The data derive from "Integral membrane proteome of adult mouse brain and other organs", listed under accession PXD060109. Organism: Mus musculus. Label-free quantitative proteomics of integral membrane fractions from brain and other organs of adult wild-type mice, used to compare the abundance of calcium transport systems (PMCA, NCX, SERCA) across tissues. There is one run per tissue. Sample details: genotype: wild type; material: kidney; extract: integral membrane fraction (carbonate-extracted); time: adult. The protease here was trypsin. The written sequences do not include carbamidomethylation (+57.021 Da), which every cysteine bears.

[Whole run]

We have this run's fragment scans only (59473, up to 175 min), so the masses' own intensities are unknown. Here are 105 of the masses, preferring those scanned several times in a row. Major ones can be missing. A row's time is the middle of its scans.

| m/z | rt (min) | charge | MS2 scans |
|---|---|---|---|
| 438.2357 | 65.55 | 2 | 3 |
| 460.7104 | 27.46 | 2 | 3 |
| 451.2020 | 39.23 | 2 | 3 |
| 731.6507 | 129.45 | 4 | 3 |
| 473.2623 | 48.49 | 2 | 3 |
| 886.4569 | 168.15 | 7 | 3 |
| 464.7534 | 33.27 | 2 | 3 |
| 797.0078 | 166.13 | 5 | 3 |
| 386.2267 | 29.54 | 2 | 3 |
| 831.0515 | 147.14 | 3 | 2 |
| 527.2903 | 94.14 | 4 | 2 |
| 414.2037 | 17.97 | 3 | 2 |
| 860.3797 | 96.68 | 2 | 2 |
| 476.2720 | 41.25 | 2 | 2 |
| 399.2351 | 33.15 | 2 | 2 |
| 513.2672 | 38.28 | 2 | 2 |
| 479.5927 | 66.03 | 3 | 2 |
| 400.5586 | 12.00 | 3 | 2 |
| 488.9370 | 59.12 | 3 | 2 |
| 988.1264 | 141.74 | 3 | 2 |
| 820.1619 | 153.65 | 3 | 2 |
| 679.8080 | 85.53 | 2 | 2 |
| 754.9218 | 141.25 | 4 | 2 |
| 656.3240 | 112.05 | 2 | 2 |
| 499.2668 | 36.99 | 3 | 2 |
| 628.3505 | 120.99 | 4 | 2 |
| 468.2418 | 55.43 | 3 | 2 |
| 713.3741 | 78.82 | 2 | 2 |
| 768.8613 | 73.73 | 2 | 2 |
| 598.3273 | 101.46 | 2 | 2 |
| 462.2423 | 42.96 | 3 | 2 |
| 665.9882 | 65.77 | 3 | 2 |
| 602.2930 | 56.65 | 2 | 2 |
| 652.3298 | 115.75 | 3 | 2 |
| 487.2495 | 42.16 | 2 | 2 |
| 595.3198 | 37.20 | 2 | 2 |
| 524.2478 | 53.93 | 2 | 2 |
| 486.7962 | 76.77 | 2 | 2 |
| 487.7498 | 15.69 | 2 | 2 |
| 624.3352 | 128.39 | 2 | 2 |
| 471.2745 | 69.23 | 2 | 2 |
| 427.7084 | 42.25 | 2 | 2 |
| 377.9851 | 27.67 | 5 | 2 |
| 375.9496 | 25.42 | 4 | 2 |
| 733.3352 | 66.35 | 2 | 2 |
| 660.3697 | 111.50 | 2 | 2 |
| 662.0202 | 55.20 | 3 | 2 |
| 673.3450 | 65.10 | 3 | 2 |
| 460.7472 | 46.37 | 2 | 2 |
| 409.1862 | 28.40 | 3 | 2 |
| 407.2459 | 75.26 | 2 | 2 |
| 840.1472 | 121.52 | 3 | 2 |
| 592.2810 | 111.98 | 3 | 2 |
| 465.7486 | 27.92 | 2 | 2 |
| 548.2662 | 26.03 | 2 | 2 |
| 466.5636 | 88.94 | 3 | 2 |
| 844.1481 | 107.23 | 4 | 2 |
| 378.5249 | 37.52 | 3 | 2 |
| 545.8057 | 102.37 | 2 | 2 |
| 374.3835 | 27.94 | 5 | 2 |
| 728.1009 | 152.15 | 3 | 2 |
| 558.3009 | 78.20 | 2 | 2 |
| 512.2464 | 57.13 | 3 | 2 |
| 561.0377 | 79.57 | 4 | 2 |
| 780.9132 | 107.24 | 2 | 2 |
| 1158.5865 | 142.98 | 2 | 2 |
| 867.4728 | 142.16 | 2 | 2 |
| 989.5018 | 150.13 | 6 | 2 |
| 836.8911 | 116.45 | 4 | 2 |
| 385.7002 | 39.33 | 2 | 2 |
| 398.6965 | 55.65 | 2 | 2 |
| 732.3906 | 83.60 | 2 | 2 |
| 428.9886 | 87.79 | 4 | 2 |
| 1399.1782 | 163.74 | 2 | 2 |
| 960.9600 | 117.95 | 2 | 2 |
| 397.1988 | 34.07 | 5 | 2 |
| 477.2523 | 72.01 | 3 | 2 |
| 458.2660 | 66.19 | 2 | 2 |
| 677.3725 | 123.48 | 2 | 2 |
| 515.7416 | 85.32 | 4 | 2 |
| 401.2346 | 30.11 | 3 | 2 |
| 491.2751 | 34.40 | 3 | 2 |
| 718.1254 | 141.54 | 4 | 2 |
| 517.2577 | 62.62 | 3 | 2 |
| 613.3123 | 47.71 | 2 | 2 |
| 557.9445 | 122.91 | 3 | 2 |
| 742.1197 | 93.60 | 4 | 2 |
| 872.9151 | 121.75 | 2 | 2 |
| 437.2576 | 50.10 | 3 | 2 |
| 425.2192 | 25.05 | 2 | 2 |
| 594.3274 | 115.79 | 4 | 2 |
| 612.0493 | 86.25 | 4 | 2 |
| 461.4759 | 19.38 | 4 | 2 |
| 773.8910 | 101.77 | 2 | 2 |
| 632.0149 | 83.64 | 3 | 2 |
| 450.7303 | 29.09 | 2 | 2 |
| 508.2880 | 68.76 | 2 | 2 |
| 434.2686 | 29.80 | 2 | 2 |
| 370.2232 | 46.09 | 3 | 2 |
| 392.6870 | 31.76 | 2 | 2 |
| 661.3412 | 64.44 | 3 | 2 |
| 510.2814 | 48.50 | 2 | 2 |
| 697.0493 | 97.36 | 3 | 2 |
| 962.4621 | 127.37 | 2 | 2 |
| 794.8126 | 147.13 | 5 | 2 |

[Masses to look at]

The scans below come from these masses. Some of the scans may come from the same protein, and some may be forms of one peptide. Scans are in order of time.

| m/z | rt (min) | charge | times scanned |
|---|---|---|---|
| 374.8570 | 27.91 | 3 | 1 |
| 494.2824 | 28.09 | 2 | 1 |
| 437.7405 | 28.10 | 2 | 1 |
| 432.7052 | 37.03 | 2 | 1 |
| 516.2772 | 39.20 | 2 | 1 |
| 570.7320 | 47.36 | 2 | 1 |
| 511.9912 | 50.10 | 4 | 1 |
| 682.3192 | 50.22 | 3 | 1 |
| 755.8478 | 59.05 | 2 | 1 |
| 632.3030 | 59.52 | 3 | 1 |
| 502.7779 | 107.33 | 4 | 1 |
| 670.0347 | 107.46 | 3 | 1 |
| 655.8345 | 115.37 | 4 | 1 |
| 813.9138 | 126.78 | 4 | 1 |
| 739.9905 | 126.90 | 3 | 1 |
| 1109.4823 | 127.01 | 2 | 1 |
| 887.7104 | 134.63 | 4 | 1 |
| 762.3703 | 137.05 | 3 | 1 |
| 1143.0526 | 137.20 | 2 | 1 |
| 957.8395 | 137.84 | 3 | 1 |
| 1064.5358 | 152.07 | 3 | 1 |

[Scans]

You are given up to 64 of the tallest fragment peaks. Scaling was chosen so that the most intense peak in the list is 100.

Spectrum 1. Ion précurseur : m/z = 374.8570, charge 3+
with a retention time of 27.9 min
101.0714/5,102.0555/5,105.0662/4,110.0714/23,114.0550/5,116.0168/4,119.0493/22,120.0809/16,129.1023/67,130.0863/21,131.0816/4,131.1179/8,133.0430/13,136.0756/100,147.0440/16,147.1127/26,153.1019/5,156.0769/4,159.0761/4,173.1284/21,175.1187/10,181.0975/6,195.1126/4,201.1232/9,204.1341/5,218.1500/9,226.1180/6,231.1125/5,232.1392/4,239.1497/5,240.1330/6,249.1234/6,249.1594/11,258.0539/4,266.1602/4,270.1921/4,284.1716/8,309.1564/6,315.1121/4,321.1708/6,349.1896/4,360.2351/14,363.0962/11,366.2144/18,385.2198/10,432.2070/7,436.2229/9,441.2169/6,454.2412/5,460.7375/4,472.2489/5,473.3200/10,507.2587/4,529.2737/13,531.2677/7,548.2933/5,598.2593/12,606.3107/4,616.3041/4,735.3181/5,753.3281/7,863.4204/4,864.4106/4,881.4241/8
Peak identities: 147.1127 [y1], 218.1500 [y2], 349.1896 [y3], 436.2229 [y4], 507.2587 [y5], 270.1921 [b2], 385.2198 [b3], 472.2489 [b4], 529.2737 [b5], 616.3041 [b6], 129.1023 [y1-H2O], 130.0863 [y1-NH3], 201.1232 [y2-NH3], 454.2412 [b4-H2O]
Candidate: RLDSGSASMAK
Certainty: high, 99%

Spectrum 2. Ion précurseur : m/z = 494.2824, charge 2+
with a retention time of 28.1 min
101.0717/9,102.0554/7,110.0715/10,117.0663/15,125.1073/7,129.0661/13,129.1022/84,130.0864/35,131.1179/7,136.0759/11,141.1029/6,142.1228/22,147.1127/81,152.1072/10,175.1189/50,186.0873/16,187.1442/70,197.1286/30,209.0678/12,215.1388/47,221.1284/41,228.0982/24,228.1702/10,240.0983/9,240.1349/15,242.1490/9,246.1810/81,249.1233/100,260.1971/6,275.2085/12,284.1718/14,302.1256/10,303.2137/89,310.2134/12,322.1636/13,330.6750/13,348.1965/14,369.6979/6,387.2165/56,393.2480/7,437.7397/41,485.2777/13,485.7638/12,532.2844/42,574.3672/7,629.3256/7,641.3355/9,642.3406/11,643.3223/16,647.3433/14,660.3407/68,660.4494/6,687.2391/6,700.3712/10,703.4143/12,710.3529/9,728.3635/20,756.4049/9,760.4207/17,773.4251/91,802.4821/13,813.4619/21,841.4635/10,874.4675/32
Peak identities: 175.1189 [y1], 303.2137 [y2], 532.2844 [y4], 660.3407 [y5], 330.6750 [y5 2+], 773.4251 [y6], 387.2165 [y6 2+], 874.4675 [y7], 437.7397 [y7 2+], 215.1388 [b2], 322.1636 [y5-NH3 2+], 756.4049 [y6-NH3], 197.1286 [b2-H2O], 310.2134 [b3-H2O], 187.1442 [a2], 485.2777 [parent-H2O 2+], 485.7638 [parent-NH3 2+], 242.1490 [int LQ], 101.0717 [imm. Q]
Candidate: LTLQNDKR
Certainty: high, 99%

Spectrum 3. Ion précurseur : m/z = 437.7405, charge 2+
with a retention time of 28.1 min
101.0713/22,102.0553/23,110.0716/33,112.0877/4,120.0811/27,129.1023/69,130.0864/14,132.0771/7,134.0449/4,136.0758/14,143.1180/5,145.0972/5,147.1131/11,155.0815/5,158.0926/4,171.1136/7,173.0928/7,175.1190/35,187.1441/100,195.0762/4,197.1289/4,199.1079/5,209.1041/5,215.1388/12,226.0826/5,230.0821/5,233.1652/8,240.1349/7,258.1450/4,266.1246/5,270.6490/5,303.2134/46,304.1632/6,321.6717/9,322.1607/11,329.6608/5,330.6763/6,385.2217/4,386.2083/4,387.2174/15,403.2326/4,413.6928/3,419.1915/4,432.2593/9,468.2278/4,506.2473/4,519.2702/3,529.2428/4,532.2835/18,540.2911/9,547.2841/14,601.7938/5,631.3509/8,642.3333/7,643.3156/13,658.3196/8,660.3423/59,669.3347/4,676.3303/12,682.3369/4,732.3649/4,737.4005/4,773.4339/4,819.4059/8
Compared with scan 2, this peptide measures about 113.08 Da lighter. Recurring here: scan 2's y1, y2, y4, y5, y5 2+, y6 and y6 2+.
Peak identities: 175.1190 [y1], 303.2134 [y2], 532.2835 [y4], 660.3423 [y5], 330.6763 [y5 2+], 773.4339 [y6], 387.2174 [y6 2+], 215.1388 [b2], 158.0926 [y1-NH3], 642.3333 [y5-H2O], 643.3156 [y5-NH3], 321.6717 [y5-H2O 2+], 322.1607 [y5-NH3 2+], 197.1289 [b2-H2O], 187.1441 [a2], 101.0713 [imm. Q], 112.0877 [imm. R-NH3]
Candidate: TLQNDKR
Certainty: high, 98%

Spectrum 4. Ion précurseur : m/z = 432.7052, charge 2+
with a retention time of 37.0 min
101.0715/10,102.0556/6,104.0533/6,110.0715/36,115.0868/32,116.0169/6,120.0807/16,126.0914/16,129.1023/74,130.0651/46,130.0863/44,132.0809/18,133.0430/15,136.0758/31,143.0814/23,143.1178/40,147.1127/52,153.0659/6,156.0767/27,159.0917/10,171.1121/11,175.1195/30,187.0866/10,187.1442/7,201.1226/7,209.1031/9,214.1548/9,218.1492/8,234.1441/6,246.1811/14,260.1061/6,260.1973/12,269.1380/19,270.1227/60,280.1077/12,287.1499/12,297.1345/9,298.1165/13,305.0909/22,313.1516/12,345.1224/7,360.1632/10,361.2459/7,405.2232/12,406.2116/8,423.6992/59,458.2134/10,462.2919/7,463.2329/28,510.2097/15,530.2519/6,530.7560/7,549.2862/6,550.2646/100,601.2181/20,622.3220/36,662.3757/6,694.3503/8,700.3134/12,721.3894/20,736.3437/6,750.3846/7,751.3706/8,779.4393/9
Peak identities: 147.1127 [y1], 246.1811 [y2], 406.2116 [y3], 463.2329 [y4], 550.2646 [y5], 736.3437 [y6], 129.1023 [y1-H2O], 130.0863 [y1-NH3], 360.1632 [y6-NH3 2+], 297.1345 [b2-H2O], 298.1165 [b2-NH3], 601.2181 [b5-H2O], 101.0715 [a1], 287.1499 [a2], 423.6992 [parent-H2O 2+], 305.0909 [int SGC], 133.0430 [imm. C(cam)], 159.0917 [imm. W]
Candidate: QWSGCVK
Certainty: high, 99%

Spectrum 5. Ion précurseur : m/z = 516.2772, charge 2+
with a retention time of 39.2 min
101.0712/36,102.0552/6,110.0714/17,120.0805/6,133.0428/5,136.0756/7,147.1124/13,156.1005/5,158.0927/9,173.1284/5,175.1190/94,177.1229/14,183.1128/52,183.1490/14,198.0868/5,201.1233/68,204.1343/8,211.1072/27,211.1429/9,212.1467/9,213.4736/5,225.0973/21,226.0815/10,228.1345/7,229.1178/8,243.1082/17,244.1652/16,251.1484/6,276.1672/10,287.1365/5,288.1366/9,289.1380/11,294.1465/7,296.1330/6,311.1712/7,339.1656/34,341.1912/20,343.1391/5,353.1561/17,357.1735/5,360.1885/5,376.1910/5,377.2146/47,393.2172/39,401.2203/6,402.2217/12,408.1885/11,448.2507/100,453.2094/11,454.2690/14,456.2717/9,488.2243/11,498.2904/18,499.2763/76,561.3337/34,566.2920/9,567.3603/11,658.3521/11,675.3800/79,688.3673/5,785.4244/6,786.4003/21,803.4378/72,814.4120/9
Peak identities: 175.1190 [y1], 276.1672 [y2], 377.2146 [y3], 448.2507 [y4], 561.3337 [y5], 675.3800 [y6], 803.4378 [y7], 402.2217 [y7 2+], 229.1178 [b2], 357.1735 [b3], 158.0927 [y1-NH3], 360.1885 [y3-NH3], 658.3521 [y6-NH3], 785.4244 [y7-H2O], 393.2172 [y7-H2O 2+], 211.1072 [b2-H2O], 339.1656 [b3-H2O], 453.2094 [b4-H2O], 566.2920 [b5-H2O], 102.0552 [a1], 201.1233 [a2], 228.1345 [int VQ], 243.1082 [int QN], 101.0712 [imm. Q]
Candidate: EVQNLATTR
Certainty: high, 99%

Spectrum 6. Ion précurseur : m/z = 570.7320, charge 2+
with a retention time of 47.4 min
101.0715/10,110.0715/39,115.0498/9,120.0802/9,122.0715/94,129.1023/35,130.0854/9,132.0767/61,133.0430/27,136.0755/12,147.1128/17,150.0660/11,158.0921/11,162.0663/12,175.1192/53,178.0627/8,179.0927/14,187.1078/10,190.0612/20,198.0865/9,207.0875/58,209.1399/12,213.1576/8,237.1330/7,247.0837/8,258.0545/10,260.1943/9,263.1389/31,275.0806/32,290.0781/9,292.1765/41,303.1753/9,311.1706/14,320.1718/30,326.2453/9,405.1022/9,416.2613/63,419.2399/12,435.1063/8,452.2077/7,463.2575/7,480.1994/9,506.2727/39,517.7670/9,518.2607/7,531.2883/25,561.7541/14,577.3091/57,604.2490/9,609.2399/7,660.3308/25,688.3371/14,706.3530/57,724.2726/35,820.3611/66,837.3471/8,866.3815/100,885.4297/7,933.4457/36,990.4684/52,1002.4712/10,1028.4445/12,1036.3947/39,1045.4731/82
Peak identities: 263.1389 [y2], 419.2399 [y3], 506.2727 [y4], 577.3091 [y5], 706.3530 [y6], 866.3815 [y7], 275.0806 [b2], 435.1063 [b3], 688.3371 [y6-H2O], 258.0545 [b2-NH3], 247.0837 [a2], 120.0802 [imm. F], 133.0430 [imm. C(cam)]
Candidate: NCCEASRPF
Certainty: high, 99%

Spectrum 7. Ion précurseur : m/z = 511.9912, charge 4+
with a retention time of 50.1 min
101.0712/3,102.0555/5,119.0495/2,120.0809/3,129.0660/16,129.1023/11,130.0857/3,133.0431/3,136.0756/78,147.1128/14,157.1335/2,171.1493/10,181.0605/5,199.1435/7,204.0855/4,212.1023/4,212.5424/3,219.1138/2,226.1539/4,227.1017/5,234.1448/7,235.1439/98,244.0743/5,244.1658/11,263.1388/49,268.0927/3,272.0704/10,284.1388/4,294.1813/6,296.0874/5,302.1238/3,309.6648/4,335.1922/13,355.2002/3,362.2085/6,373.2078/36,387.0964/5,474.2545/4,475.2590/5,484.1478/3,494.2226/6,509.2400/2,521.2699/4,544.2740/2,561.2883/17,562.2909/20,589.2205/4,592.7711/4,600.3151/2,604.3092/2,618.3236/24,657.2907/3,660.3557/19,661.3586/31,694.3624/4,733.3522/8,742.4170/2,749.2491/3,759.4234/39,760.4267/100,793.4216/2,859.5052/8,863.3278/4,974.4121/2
Peak identities: 147.1128 [y1], 244.1658 [y2], 604.3092 [y5], 589.2205 [b5], 749.2491 [b6], 974.4121 [b8], 592.7711 [b10 2+], 657.2907 [b11 2+], 129.1023 [y1-H2O], 130.0857 [y1-NH3], 226.1539 [y2-H2O], 101.0712 [imm. Q], 102.0555 [imm. E], 133.0431 [imm. C(cam)]
Candidate: SDRDDCPKPLEQCTVPK
Certainty: fairly high, 90%
Likely co-fragmented peptide: YVVVSTPEK [z=2] - 263.1388 [b2], 362.2085 [b3], 373.2078 [y3], 474.2545 [y4], 561.2883 [y5], 660.3557 [y6], 759.4234 [y7]

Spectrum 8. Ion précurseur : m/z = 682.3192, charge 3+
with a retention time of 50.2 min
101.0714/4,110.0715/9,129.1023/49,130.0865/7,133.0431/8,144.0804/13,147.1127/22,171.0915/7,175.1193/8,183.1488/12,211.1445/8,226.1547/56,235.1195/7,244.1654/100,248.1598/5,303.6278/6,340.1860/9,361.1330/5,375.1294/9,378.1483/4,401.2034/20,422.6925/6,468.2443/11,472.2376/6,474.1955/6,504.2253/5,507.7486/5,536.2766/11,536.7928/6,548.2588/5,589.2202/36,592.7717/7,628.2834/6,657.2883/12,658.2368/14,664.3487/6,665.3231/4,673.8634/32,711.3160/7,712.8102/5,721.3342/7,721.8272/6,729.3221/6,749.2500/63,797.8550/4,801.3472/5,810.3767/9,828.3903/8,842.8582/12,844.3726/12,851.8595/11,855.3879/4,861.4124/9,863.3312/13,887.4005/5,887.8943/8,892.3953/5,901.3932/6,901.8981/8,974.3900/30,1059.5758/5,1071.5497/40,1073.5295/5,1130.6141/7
Same neutral mass as scan 7, in a different charge state and at about the same time. Shared peaks include that scan's b5, b6, b8, b10 2+, b11 2+, y1 and y2.
Peak identities: 147.1127 [y1], 244.1654 [y2], 861.4124 [y7], 1071.5497 [y9], 536.2766 [y9 2+], 474.1955 [b4], 589.2202 [b5], 749.2500 [b6], 375.1294 [b6 2+], 974.3900 [b8], 592.7717 [b10 2+], 657.2883 [b11 2+], 851.8595 [b14 2+], 901.3932 [b15 2+], 129.1023 [y1-H2O], 130.0865 [y1-NH3], 226.1547 [y2-H2O], 422.6925 [y7-NH3 2+], 712.8102 [b12-NH3 2+], 842.8582 [b14-H2O 2+], 892.3953 [b15-H2O 2+], 183.1488 [int PL-CO], 211.1445 [int PL], 340.1860 [int PLE], 468.2443 [int PLEQ], 729.3221 [int PLEQCT], 101.0714 [imm. Q], 133.0431 [imm. C(cam)], 901.8981 [b15 2+ 13C]
Candidate: SDRDDCPKPLEQCTVPK
Certainty: high, 99%

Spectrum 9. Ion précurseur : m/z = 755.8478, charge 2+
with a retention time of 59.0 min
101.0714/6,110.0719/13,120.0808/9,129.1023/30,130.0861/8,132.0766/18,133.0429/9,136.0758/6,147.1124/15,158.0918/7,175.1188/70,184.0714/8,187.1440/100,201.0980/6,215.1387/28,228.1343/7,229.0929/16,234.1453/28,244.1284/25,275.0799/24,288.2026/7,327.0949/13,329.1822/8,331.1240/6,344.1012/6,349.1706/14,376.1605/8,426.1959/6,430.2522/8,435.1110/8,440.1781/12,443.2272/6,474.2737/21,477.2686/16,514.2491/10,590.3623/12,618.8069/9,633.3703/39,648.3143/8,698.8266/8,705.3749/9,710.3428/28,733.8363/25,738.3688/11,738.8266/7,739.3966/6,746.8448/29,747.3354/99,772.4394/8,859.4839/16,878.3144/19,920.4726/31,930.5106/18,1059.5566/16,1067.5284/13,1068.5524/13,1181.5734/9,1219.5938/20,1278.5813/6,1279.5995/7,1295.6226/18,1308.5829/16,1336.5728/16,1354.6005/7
Against scan 6, the neutral mass is about 370.23 Da heavier. Shared peaks include scan 6's b2 and b3. Moved by the same mass: scan 6's y2 to 633.3703 (y5 here).
Peak identities: 175.1188 [y1], 288.2026 [y2], 633.3703 [y5], 474.2737 [y8 2+], 618.8069 [y10 2+], 698.8266 [y11 2+], 275.0799 [b2], 435.1110 [b3], 878.3144 [b7], 1336.5728 [b11], 158.0918 [y1-NH3], 772.4394 [y6-NH3], 859.4839 [y7-NH3], 930.5106 [y8-NH3], 1059.5566 [y9-NH3], 1219.5938 [y10-NH3], 1308.5829 [a11], 746.8448 [parent-H2O 2+], 747.3354 [parent-NH3 2+], 120.0808 [imm. F], 133.0429 [imm. C(cam)]
Candidate: NCCEASRPFTLR
Certainty: high, 99%
Likely co-fragmented peptide: TINNFSQDIKDSK [z=2] - 147.1124 [y1], 215.1387 [b2], 234.1453 [y2], 329.1822 [b3], 349.1706 [y3], 443.2272 [b4], 477.2686 [y4], 705.3749 [y6], 920.4726 [y8], 1067.5284 [y9], 1181.5734 [y10], 1295.6226 [y11]

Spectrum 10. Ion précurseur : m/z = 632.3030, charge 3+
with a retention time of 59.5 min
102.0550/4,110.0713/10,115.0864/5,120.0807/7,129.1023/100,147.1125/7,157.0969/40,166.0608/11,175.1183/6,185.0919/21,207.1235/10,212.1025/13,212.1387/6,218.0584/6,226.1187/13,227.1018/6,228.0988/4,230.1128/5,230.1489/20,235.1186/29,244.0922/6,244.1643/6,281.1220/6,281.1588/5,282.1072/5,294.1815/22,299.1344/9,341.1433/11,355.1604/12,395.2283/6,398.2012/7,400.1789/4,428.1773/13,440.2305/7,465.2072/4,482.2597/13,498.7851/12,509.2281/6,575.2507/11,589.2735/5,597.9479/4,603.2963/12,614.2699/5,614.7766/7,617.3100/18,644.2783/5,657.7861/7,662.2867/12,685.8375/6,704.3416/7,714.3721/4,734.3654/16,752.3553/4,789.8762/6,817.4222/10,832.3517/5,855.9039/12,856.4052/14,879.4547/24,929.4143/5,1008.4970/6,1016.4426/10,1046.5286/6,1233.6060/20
Peak identities: 294.1815 [y2], 395.2283 [y3], 482.2597 [y4], 879.4547 [y8], 440.2305 [y8 2+], 1008.4970 [y9], 1233.6060 [y11], 617.3100 [y11 2+], 685.8375 [y12 2+], 734.3654 [y13 2+], 855.9039 [y15 2+], 185.0919 [b2], 299.1344 [b3], 428.1773 [b4], 662.2867 [b6], 1016.4426 [b9], 657.7861 [b12 2+], 789.8762 [y14-H2O 2+], 281.1220 [b3-H2O], 282.1072 [b3-NH3], 644.2783 [b6-H2O], 856.4052 [b16-H2O 2+], 157.0969 [a2], 400.1789 [a4], 207.1235 [int PH-CO], 212.1025 [int PN], 212.1387 [int TK-H2O], 226.1187 [int PQ], 227.1018 [int EP], 230.1489 [int TK], 235.1186 [int PH], 244.0922 [int NE], 341.1433 [int PNE], 355.1604 [int PQE], 398.2012 [int PSNV], 589.2735 [int PHPQE], 102.0550 [imm. E], 110.0713 [imm. H], 120.0807 [imm. F]
Candidate: SPNEPHPQEPSNVSTKF
Certainty: high, 99%

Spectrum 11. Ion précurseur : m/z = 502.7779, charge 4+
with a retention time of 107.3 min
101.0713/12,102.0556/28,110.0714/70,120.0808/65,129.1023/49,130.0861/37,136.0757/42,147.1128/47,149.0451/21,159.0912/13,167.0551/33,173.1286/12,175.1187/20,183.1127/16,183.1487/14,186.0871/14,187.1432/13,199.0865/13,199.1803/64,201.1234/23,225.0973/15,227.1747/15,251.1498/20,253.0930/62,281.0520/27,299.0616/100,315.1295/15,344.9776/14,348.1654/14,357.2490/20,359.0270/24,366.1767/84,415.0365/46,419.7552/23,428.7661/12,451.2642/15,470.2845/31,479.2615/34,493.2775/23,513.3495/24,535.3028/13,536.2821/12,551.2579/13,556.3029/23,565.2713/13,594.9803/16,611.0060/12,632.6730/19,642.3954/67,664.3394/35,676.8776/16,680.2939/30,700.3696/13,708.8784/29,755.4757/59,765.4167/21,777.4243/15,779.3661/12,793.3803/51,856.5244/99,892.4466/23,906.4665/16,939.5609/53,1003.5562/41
Peak identities: 147.1128 [y1], 357.2490 [y3], 513.3495 [y4], 642.3954 [y5], 755.4757 [y6], 856.5244 [y7], 428.7661 [y7 2+], 1003.5562 [y8], 708.8784 [y12 2+], 765.4167 [y13 2+], 556.3029 [y14 3+], 227.1747 [b2], 479.2615 [b4], 777.4243 [b7], 906.4665 [b8], 129.1023 [y1-H2O], 130.0861 [y1-NH3], 939.5609 [y8-CH4SO], 493.2775 [y8-H2O 2+], 676.8776 [y12-CH4SO 2+], 700.3696 [y12-NH3 2+], 199.1803 [a2], 451.2642 [a4], 315.1295 [int GQE], 366.1767 [int LDH], 101.0713 [imm. Q], 102.0556 [imm. E], 110.0714 [imm. H]
Candidate: ILDHLGQEVM(ox)TLERPLK
Certainty: high, 99%

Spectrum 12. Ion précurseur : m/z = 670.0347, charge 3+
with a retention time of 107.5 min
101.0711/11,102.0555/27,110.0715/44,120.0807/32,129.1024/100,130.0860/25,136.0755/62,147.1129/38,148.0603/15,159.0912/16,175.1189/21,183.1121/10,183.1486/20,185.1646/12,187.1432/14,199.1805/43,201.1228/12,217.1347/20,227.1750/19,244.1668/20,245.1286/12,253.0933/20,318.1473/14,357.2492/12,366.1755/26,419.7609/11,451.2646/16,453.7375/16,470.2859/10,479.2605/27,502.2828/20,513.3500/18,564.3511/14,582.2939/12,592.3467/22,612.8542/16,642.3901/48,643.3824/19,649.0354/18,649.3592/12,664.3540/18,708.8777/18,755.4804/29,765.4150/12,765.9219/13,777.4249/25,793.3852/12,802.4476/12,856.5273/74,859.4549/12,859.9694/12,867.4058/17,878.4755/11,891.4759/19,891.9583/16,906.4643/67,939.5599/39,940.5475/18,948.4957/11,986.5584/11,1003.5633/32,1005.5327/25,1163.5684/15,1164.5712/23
Same neutral mass as scan 11, at another charge and at about the same time. Recurring here: scan 11's y3, y4, y5, y6, y7, y8, y12 2+ and y13 2+.
Peak identities: 147.1129 [y1], 357.2492 [y3], 513.3500 [y4], 642.3901 [y5], 755.4804 [y6], 856.5273 [y7], 1003.5633 [y8], 502.2828 [y8 2+], 708.8777 [y12 2+], 765.4150 [y13 2+], 891.4759 [y15 2+], 227.1750 [b2], 479.2605 [b4], 592.3467 [b5], 649.3592 [b6], 777.4249 [b7], 906.4643 [b8], 453.7375 [b8 2+], 1005.5327 [b9], 129.1024 [y1-H2O], 130.0860 [y1-NH3], 419.7609 [y7-H2O 2+], 939.5599 [y8-CH4SO], 470.2859 [y8-CH4SO 2+], 199.1805 [a2], 451.2646 [a4], 564.3511 [a5], 878.4755 [a8], 664.3540 [parent-NH3 3+], 253.0933 [int DH], 366.1755 [int LDH], 101.0711 [imm. Q], 102.0555 [imm. E], 110.0715 [imm. H], 765.9219 [y13 2+ 13C]
Candidate: ILDHLGQEVM(ox)TLERPLK
Certainty: high, 99%

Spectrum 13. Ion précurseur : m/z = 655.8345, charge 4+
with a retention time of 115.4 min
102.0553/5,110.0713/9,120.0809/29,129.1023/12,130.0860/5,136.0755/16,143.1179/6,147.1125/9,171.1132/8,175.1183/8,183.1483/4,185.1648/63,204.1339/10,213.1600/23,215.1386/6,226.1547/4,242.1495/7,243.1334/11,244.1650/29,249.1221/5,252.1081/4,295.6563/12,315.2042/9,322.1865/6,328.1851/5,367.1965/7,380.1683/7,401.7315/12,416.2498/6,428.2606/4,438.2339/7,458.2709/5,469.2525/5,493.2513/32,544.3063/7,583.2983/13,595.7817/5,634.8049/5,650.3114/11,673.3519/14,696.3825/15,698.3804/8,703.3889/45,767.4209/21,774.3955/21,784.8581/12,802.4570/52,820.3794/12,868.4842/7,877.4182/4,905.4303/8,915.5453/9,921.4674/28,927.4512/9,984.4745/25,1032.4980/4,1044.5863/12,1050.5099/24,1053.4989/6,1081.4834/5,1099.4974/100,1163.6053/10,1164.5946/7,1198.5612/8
Peak identities: 147.1125 [y1], 204.1339 [y2], 367.1965 [y3], 438.2339 [y4], 650.3114 [y6], 1053.4989 [y10], 595.7817 [y11 2+], 784.8581 [y15 2+], 820.3794 [y16 2+], 905.4303 [y18 2+], 171.1132 [b2], 242.1495 [b3], 698.3804 [b9], 868.4842 [b11], 129.1023 [y1-H2O], 130.0860 [y1-NH3], 143.1179 [a2], 110.0713 [imm. H], 120.0809 [imm. F], 136.0755 [imm. Y]
Candidate: LGALSGAGALGLASYGAHGAQFPDAYGK
Certainty: high, 99%

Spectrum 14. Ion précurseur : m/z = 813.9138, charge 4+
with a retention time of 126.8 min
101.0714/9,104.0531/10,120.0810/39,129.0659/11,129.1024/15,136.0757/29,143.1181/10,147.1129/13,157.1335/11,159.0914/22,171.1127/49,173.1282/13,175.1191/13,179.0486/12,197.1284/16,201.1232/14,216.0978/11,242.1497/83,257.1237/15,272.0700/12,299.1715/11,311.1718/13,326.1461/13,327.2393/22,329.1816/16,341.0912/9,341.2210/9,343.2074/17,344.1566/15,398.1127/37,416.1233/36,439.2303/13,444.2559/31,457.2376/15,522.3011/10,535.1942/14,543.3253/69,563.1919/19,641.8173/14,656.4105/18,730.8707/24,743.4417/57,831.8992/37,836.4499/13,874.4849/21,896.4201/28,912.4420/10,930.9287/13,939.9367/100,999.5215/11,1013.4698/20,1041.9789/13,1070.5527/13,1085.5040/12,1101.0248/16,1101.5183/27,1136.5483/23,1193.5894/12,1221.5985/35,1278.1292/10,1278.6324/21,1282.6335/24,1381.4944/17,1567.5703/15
Compared with scan 13, the neutral mass is about 632.32 Da heavier. Recurring here: that scan's b2, b3 and y1. Shifted by that mass, divided by the ion's charge: that scan's y2 to 836.4499 (y7 here), y3 to 999.5215 (y8 here), y4 to 1070.5527 (y9 here), y6 to 1282.6335 (y11 here), y15 2+ to 1101.0248 (y20 2+ here).
Peak identities: 147.1129 [y1], 522.3011 [y4], 836.4499 [y7], 999.5215 [y8], 1070.5527 [y9], 1282.6335 [y11], 641.8173 [y11 2+], 1101.0248 [y20 2+], 1136.5483 [y21 2+], 1221.5985 [y23 2+], 1278.1292 [y24 2+], 171.1127 [b2], 242.1497 [b3], 129.1024 [y1-H2O], 143.1181 [a2], 216.0978 [int SGA], 257.1237 [int GAQ], 299.1715 [int GALG], 329.1816 [int GALS], 101.0714 [imm. Q], 120.0810 [imm. F], 136.0757 [imm. Y], 1101.5183 [y20 2+ 13C], 1278.6324 [y24 2+ 13C]
Candidate: LGALSGAGALGLASYGAHGAQFPDAYGKELFDK
Certainty: fairly high, 90%

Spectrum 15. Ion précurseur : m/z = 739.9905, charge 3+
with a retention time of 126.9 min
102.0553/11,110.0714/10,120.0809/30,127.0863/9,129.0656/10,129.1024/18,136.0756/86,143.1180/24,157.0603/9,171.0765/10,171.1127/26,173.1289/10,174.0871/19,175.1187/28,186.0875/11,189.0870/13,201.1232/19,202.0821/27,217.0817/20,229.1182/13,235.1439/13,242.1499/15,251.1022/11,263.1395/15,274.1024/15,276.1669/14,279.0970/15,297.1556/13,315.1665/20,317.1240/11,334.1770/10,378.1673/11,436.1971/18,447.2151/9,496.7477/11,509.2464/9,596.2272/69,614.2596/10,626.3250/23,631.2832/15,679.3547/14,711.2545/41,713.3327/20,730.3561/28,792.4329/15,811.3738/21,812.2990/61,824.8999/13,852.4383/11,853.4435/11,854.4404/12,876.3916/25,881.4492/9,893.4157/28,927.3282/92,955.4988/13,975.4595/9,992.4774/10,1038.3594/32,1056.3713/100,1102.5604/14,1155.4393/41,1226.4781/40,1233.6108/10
Peak identities: 175.1187 [y1], 276.1669 [y2], 436.1971 [y3], 596.2272 [y4], 711.2545 [y5], 812.2990 [y6], 927.3282 [y7], 1056.3713 [y8], 1155.4393 [y9], 1226.4781 [y10], 202.0821 [b2], 315.1665 [b3], 631.2832 [b6], 730.3561 [b7], 893.4157 [b8], 992.4774 [b9], 1038.3594 [y8-H2O], 297.1556 [b3-H2O], 614.2596 [b6-NH3], 713.3327 [b7-NH3], 876.3916 [b8-NH3], 975.4595 [b9-NH3], 174.0871 [a2], 143.1180 [int LG-CO], 171.1127 [int LG], 173.1289 [int SL-CO], 186.0875 [int GQ], 189.0870 [int DT-CO], 201.1232 [int SL], 217.0817 [int DT], 229.1182 [int VE], 235.1439 [int VY-CO], 263.1395 [int VY], 334.1770 [int YVA], 102.0553 [imm. E], 136.0756 [imm. Y]
Candidate: NSLGQMVYVAVEDTDCCTR
Certainty: high, 99%
Likely co-fragmented peptide: DYVFYLAVGNYR [z=2] - 279.0970 [b2], 378.1673 [b3], 509.2464 [y4], 679.3547 [y6], 792.4329 [y7], 955.4988 [y8], 1102.5604 [y9]

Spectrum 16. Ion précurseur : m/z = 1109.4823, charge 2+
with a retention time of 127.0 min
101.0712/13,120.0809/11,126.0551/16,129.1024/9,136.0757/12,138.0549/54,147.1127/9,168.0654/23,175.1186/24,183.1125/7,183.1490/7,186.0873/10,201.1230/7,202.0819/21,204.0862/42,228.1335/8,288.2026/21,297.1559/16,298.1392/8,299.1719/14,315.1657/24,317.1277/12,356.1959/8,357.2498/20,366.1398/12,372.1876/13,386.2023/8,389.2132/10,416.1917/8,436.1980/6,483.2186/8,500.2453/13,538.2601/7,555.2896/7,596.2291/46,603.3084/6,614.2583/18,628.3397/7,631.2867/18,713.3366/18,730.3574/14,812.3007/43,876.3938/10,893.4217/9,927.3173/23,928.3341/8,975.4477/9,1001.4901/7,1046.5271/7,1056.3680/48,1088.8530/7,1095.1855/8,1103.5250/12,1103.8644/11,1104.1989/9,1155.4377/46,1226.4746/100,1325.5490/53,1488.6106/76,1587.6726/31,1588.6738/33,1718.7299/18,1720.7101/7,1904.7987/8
Same neutral mass as scan 15, at another charge and at about the same time. Recurring here: scan 15's b8, y1, y3, y4, y6, y8, y9 and y10.
Peak identities: 175.1186 [y1], 436.1980 [y3], 596.2291 [y4], 812.3007 [y6], 1056.3680 [y8], 1155.4377 [y9], 1226.4746 [y10], 1325.5490 [y11], 1488.6106 [y12], 1587.6726 [y13], 1718.7299 [y14], 202.0819 [b2], 315.1657 [b3], 372.1876 [b4], 500.2453 [b5], 631.2867 [b6], 730.3574 [b7], 893.4217 [b8], 297.1559 [b3-H2O], 298.1392 [b3-NH3], 483.2186 [b5-NH3], 614.2583 [b6-NH3], 876.3938 [b8-NH3], 183.1125 [int SL-H2O], 186.0873 [int GQ], 201.1230 [int SL], 299.1719 [int LGQ], 317.1277 [int GQM], 386.2023 [int SLGQ], 101.0712 [imm. Q], 136.0757 [imm. Y], 1588.6738 [y13 13C]
Candidate: NSLGQMVYVAVEDTDCCTR
Certainty: high, 99%

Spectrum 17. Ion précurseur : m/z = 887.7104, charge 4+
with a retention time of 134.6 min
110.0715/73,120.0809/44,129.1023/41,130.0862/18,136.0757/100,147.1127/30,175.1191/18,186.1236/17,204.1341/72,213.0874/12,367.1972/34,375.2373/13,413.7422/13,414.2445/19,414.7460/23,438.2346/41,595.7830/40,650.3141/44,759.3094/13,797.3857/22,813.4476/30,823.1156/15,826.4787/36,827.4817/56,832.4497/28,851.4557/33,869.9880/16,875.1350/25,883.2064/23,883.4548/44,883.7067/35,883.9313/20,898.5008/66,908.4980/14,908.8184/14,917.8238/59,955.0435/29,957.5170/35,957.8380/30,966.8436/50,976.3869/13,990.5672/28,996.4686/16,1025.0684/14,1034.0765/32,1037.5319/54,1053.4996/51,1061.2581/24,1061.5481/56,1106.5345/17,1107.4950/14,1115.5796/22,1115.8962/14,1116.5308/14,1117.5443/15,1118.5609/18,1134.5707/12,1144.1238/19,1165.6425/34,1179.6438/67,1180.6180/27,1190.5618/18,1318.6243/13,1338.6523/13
Relative to scan 13, the neutral mass is about 927.50 Da heavier. The peaks in common include scan 13's y1, y2, y3, y4, y6, y10 and y11 2+.
Peak identities: 147.1127 [y1], 204.1341 [y2], 367.1972 [y3], 438.2346 [y4], 650.3141 [y6], 797.3857 [y7], 996.4686 [y9], 1053.4996 [y10], 1190.5618 [y11], 595.7830 [y11 2+], 1318.6243 [y13], 813.4476 [b18 2+], 869.9880 [b19 2+], 898.5008 [b20 2+], 955.0435 [b21 2+], 990.5672 [b22 2+], 1034.0765 [b23 2+], 1144.1238 [b25 2+], 1179.6438 [b26 2+], 832.4497 [b27 3+], 851.4557 [b28 3+], 875.1350 [b29 3+], 917.8238 [b30 3+], 966.8436 [b31 3+], 1037.5319 [b33 3+], 1115.5796 [b35 3+], 1134.5707 [b36 3+], 129.1023 [y1-H2O], 130.0862 [y1-NH3], 186.1236 [y2-H2O], 1025.0684 [b23-H2O 2+], 883.2064 [parent-H2O 4+], 883.4548 [parent-NH3 4+], 213.0874 [int PD], 110.0715 [imm. H], 120.0809 [imm. F], 136.0757 [imm. Y], 883.7067 [parent-NH3 4+ 13C]
Candidate: (ac)-AGVGAAFRRLGALSGAGALGLASYGAHGAQFPDAYGK
Certainty: high, 99%

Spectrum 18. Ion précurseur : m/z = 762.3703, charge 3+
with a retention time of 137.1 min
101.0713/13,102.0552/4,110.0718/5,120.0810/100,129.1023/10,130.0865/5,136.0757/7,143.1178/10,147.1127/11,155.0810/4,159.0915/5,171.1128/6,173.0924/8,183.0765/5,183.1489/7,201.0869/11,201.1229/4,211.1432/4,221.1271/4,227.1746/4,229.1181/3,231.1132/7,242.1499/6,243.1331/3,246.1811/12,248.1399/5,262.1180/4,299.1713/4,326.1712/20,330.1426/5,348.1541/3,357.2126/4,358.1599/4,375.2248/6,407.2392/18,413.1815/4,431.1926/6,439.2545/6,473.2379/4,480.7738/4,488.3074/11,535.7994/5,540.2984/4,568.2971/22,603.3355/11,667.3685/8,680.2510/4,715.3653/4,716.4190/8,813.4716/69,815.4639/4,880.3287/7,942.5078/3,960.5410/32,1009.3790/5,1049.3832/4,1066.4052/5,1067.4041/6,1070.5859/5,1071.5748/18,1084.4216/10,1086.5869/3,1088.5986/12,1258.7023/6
Peak identities: 147.1127 [y1], 246.1811 [y2], 375.2248 [y3], 488.3074 [y4], 603.3355 [y5], 716.4190 [y6], 813.4716 [y7], 407.2392 [y7 2+], 960.5410 [y8], 480.7738 [y8 2+], 1088.5986 [y9], 1258.7023 [y11], 201.0869 [b2], 348.1541 [b3], 880.3287 [b8], 1084.4216 [b10], 129.1023 [y1-H2O], 130.0865 [y1-NH3], 357.2126 [y3-H2O], 1070.5859 [y9-H2O], 1071.5748 [y9-NH3], 535.7994 [y9-H2O 2+], 183.0765 [b2-H2O], 330.1426 [b3-H2O], 431.1926 [b4-H2O], 1066.4052 [b10-H2O], 1067.4041 [b10-NH3], 102.0552 [a1], 173.0924 [a2], 143.1178 [int GI-CO], 171.1128 [int GI], 183.1489 [int PL-CO], 201.1229 [int LD-CO], 211.1432 [int PL], 229.1181 [int LD], 242.1499 [int IQ], 243.1331 [int LE], 262.1180 [int NF], 299.1713 [int GIQ], 326.1712 [int PLD], 358.1599 [int DLE], 439.2545 [int PLDL], 473.2379 [int FPLD], 568.2971 [int PLDLE], 667.3685 [int PLDLEV], 101.0713 [imm. Q], 120.0810 [imm. F]
Candidate: EAFTDSDNFGIQFPLDLEVK
Certainty: high, 99%

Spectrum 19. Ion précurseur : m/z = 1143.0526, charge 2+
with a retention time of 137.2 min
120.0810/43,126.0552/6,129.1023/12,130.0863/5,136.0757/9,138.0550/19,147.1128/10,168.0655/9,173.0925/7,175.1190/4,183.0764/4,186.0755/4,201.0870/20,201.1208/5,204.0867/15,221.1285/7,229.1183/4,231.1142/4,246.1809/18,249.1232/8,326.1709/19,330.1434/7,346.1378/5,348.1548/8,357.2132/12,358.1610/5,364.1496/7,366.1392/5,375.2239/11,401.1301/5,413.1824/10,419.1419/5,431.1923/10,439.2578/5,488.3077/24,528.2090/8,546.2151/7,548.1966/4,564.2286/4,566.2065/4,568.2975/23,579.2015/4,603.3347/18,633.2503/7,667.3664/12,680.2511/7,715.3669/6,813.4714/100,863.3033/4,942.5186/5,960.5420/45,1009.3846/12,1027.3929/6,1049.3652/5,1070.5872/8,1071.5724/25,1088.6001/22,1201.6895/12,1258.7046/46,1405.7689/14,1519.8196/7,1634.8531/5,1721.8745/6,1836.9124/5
Same neutral mass as scan 18, at another charge and at about the same time. Shared peaks include that scan's y2, y3, y4, y5, y7, y8, y9 and y11.
Peak identities: 147.1128 [y1], 246.1809 [y2], 375.2239 [y3], 488.3077 [y4], 603.3347 [y5], 813.4714 [y7], 960.5420 [y8], 1088.6001 [y9], 1201.6895 [y10], 1258.7046 [y11], 1405.7689 [y12], 1519.8196 [y13], 1634.8531 [y14], 1721.8745 [y15], 1836.9124 [y16], 201.0870 [b2], 348.1548 [b3], 564.2286 [b5], 1027.3929 [b9], 129.1023 [y1-H2O], 130.0863 [y1-NH3], 357.2132 [y3-H2O], 1070.5872 [y9-H2O], 1071.5724 [y9-NH3], 183.0764 [b2-H2O], 330.1434 [b3-H2O], 431.1923 [b4-H2O], 546.2151 [b5-H2O], 633.2503 [b6-H2O], 863.3033 [b8-NH3], 1009.3846 [b9-H2O], 173.0925 [a2], 221.1285 [int FT-CO], 229.1183 [int LD], 231.1142 [int FT-H2O], 249.1232 [int FT], 326.1709 [int PLD], 346.1378 [int FTD-H2O], 358.1610 [int DLE], 364.1496 [int FTD], 419.1419 [int TDSD], 439.2578 [int PLDL], 568.2975 [int PLDLE], 667.3664 [int PLDLEV], 120.0810 [imm. F]
Candidate: EAFTDSDNFGIQFPLDLEVK
Certainty: high, 99%

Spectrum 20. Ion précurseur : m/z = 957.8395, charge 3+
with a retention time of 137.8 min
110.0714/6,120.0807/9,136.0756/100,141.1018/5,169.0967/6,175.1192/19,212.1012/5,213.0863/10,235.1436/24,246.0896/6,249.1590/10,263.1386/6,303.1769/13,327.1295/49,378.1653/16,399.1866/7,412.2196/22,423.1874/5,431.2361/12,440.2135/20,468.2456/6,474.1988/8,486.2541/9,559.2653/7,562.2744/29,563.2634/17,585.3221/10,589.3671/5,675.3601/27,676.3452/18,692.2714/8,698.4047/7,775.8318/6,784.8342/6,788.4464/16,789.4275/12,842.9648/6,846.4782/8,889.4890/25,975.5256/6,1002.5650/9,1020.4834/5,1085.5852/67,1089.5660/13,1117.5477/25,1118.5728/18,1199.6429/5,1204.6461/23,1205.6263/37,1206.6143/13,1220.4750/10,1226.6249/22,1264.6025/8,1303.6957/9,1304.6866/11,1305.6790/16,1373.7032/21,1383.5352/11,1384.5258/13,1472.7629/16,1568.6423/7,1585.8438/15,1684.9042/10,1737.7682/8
Peak identities: 175.1192 [y1], 589.3671 [y5], 846.4782 [y7], 975.5256 [y8], 1089.5660 [y9], 1226.6249 [y10], 1373.7032 [y11], 1472.7629 [y12], 1585.8438 [y13], 1684.9042 [y14], 842.9648 [y14 2+], 1085.5852 [y19 2+], 263.1386 [b2], 235.1436 [a2], 327.1295 [int PDN], 440.2135 [int PDNL], 474.1988 [int EAWS], 486.2541 [int PTTSV], 585.3221 [int PTTSVV], 110.0714 [imm. H], 120.0807 [imm. F], 136.0756 [imm. Y]
Candidate: VYPDNLPTTSVVIVFHNEAWSTLLR
Certainty: high, 98%

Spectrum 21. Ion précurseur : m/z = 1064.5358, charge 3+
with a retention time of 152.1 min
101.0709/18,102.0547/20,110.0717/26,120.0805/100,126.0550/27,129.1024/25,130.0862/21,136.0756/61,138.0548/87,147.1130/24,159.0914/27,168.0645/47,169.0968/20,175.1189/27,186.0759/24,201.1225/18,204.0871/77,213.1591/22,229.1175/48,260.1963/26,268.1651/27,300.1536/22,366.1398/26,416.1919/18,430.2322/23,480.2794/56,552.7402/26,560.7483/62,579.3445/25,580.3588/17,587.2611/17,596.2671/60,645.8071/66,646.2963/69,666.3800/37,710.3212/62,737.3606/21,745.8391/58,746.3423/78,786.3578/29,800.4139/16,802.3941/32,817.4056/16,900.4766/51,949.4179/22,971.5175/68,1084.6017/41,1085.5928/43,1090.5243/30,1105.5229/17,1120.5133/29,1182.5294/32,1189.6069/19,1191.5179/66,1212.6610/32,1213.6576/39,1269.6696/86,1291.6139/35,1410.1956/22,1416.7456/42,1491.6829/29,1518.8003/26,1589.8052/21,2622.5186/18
Peak identities: 147.1130 [y1], 260.1963 [y2], 480.2794 [y4], 579.3445 [y5], 666.3800 [y6], 900.4766 [y8], 971.5175 [y9], 1084.6017 [y10], 1212.6610 [y12], 1269.6696 [y13], 1416.7456 [y14], 169.0968 [b2], 786.3578 [b8], 949.4179 [b9], 1191.5179 [b12], 129.1024 [y1-H2O], 130.0862 [y1-NH3], 300.1536 [int AVE], 101.0709 [imm. Q], 102.0547 [imm. E], 120.0805 [imm. F], 136.0756 [imm. Y], 1213.6576 [y12 13C]
Candidate: APSQDSSIYNGAVEAIATFGGALASFSVGYLK
Certainty: fairly high, 90%

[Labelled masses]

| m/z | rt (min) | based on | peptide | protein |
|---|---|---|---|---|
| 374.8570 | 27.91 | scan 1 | RLDSGSASMAK | Acadl |
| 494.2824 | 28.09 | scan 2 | LTLQNDKR | Plscr2 |
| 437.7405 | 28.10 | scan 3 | TLQNDKR | Plscr2 |
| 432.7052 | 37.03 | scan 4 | QWSGCVK | Plscr2 |
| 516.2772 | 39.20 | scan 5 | EVQNLATTR | Slc19a3 |
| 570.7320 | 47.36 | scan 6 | NCCEASRPF | Plscr2 |
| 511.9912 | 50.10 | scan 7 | SDRDDCPKPLEQCTVPK | Slc19a3 |
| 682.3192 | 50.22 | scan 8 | SDRDDCPKPLEQCTVPK | Slc19a3 |
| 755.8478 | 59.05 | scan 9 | NCCEASRPFTLR | Plscr2 |
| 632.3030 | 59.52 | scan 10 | SPNEPHPQEPSNVSTKF | Slc19a3 |
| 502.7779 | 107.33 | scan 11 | ILDHLGQEVM(ox)TLERPLK | Plscr2 |
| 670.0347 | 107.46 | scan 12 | ILDHLGQEVM(ox)TLERPLK | Plscr2 |
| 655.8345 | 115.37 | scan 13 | LGALSGAGALGLASYGAHGAQFPDAYGK | Tmem256 |
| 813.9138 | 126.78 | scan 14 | LGALSGAGALGLASYGAHGAQFPDAYGKELFDK | Tmem256 |
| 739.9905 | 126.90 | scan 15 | NSLGQMVYVAVEDTDCCTR | Plscr2 |
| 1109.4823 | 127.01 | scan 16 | NSLGQMVYVAVEDTDCCTR | Plscr2 |
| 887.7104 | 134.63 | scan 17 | (ac)-AGVGAAFRRLGALSGAGALGLASYGAHGAQFPDAYGK | Tmem256 |
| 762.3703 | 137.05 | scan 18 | EAFTDSDNFGIQFPLDLEVK | Plscr2 |
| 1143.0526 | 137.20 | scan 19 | EAFTDSDNFGIQFPLDLEVK | Plscr2 |
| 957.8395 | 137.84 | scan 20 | VYPDNLPTTSVVIVFHNEAWSTLLR | Galnt1 |
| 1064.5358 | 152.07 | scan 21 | APSQDSSIYNGAVEAIATFGGALASFSVGYLK | Slc19a3 |

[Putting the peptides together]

- Scans 2, 3, 4, 6, 9, 11, 12, 15, 16, 18 and 19: 8 peptides of Phospholipid scramblase 2 (Plscr2, Q9DCW2). These scans cover residues 131-178, 215-222 and 260-286 of its 307 residues.
- Scans 5, 7, 8, 10 and 21: 4 peptides of Thiamine transporter 2 (Slc19a3, Q99PL8). These scans cover residues 204-220, 301-332 and 463-488 of its 488 residues.
- Scans 13, 14 and 17: 3 peptides of Transmembrane protein 256 (Tmem256, Q5F285). These scans cover residues 2-43 of its 113 residues.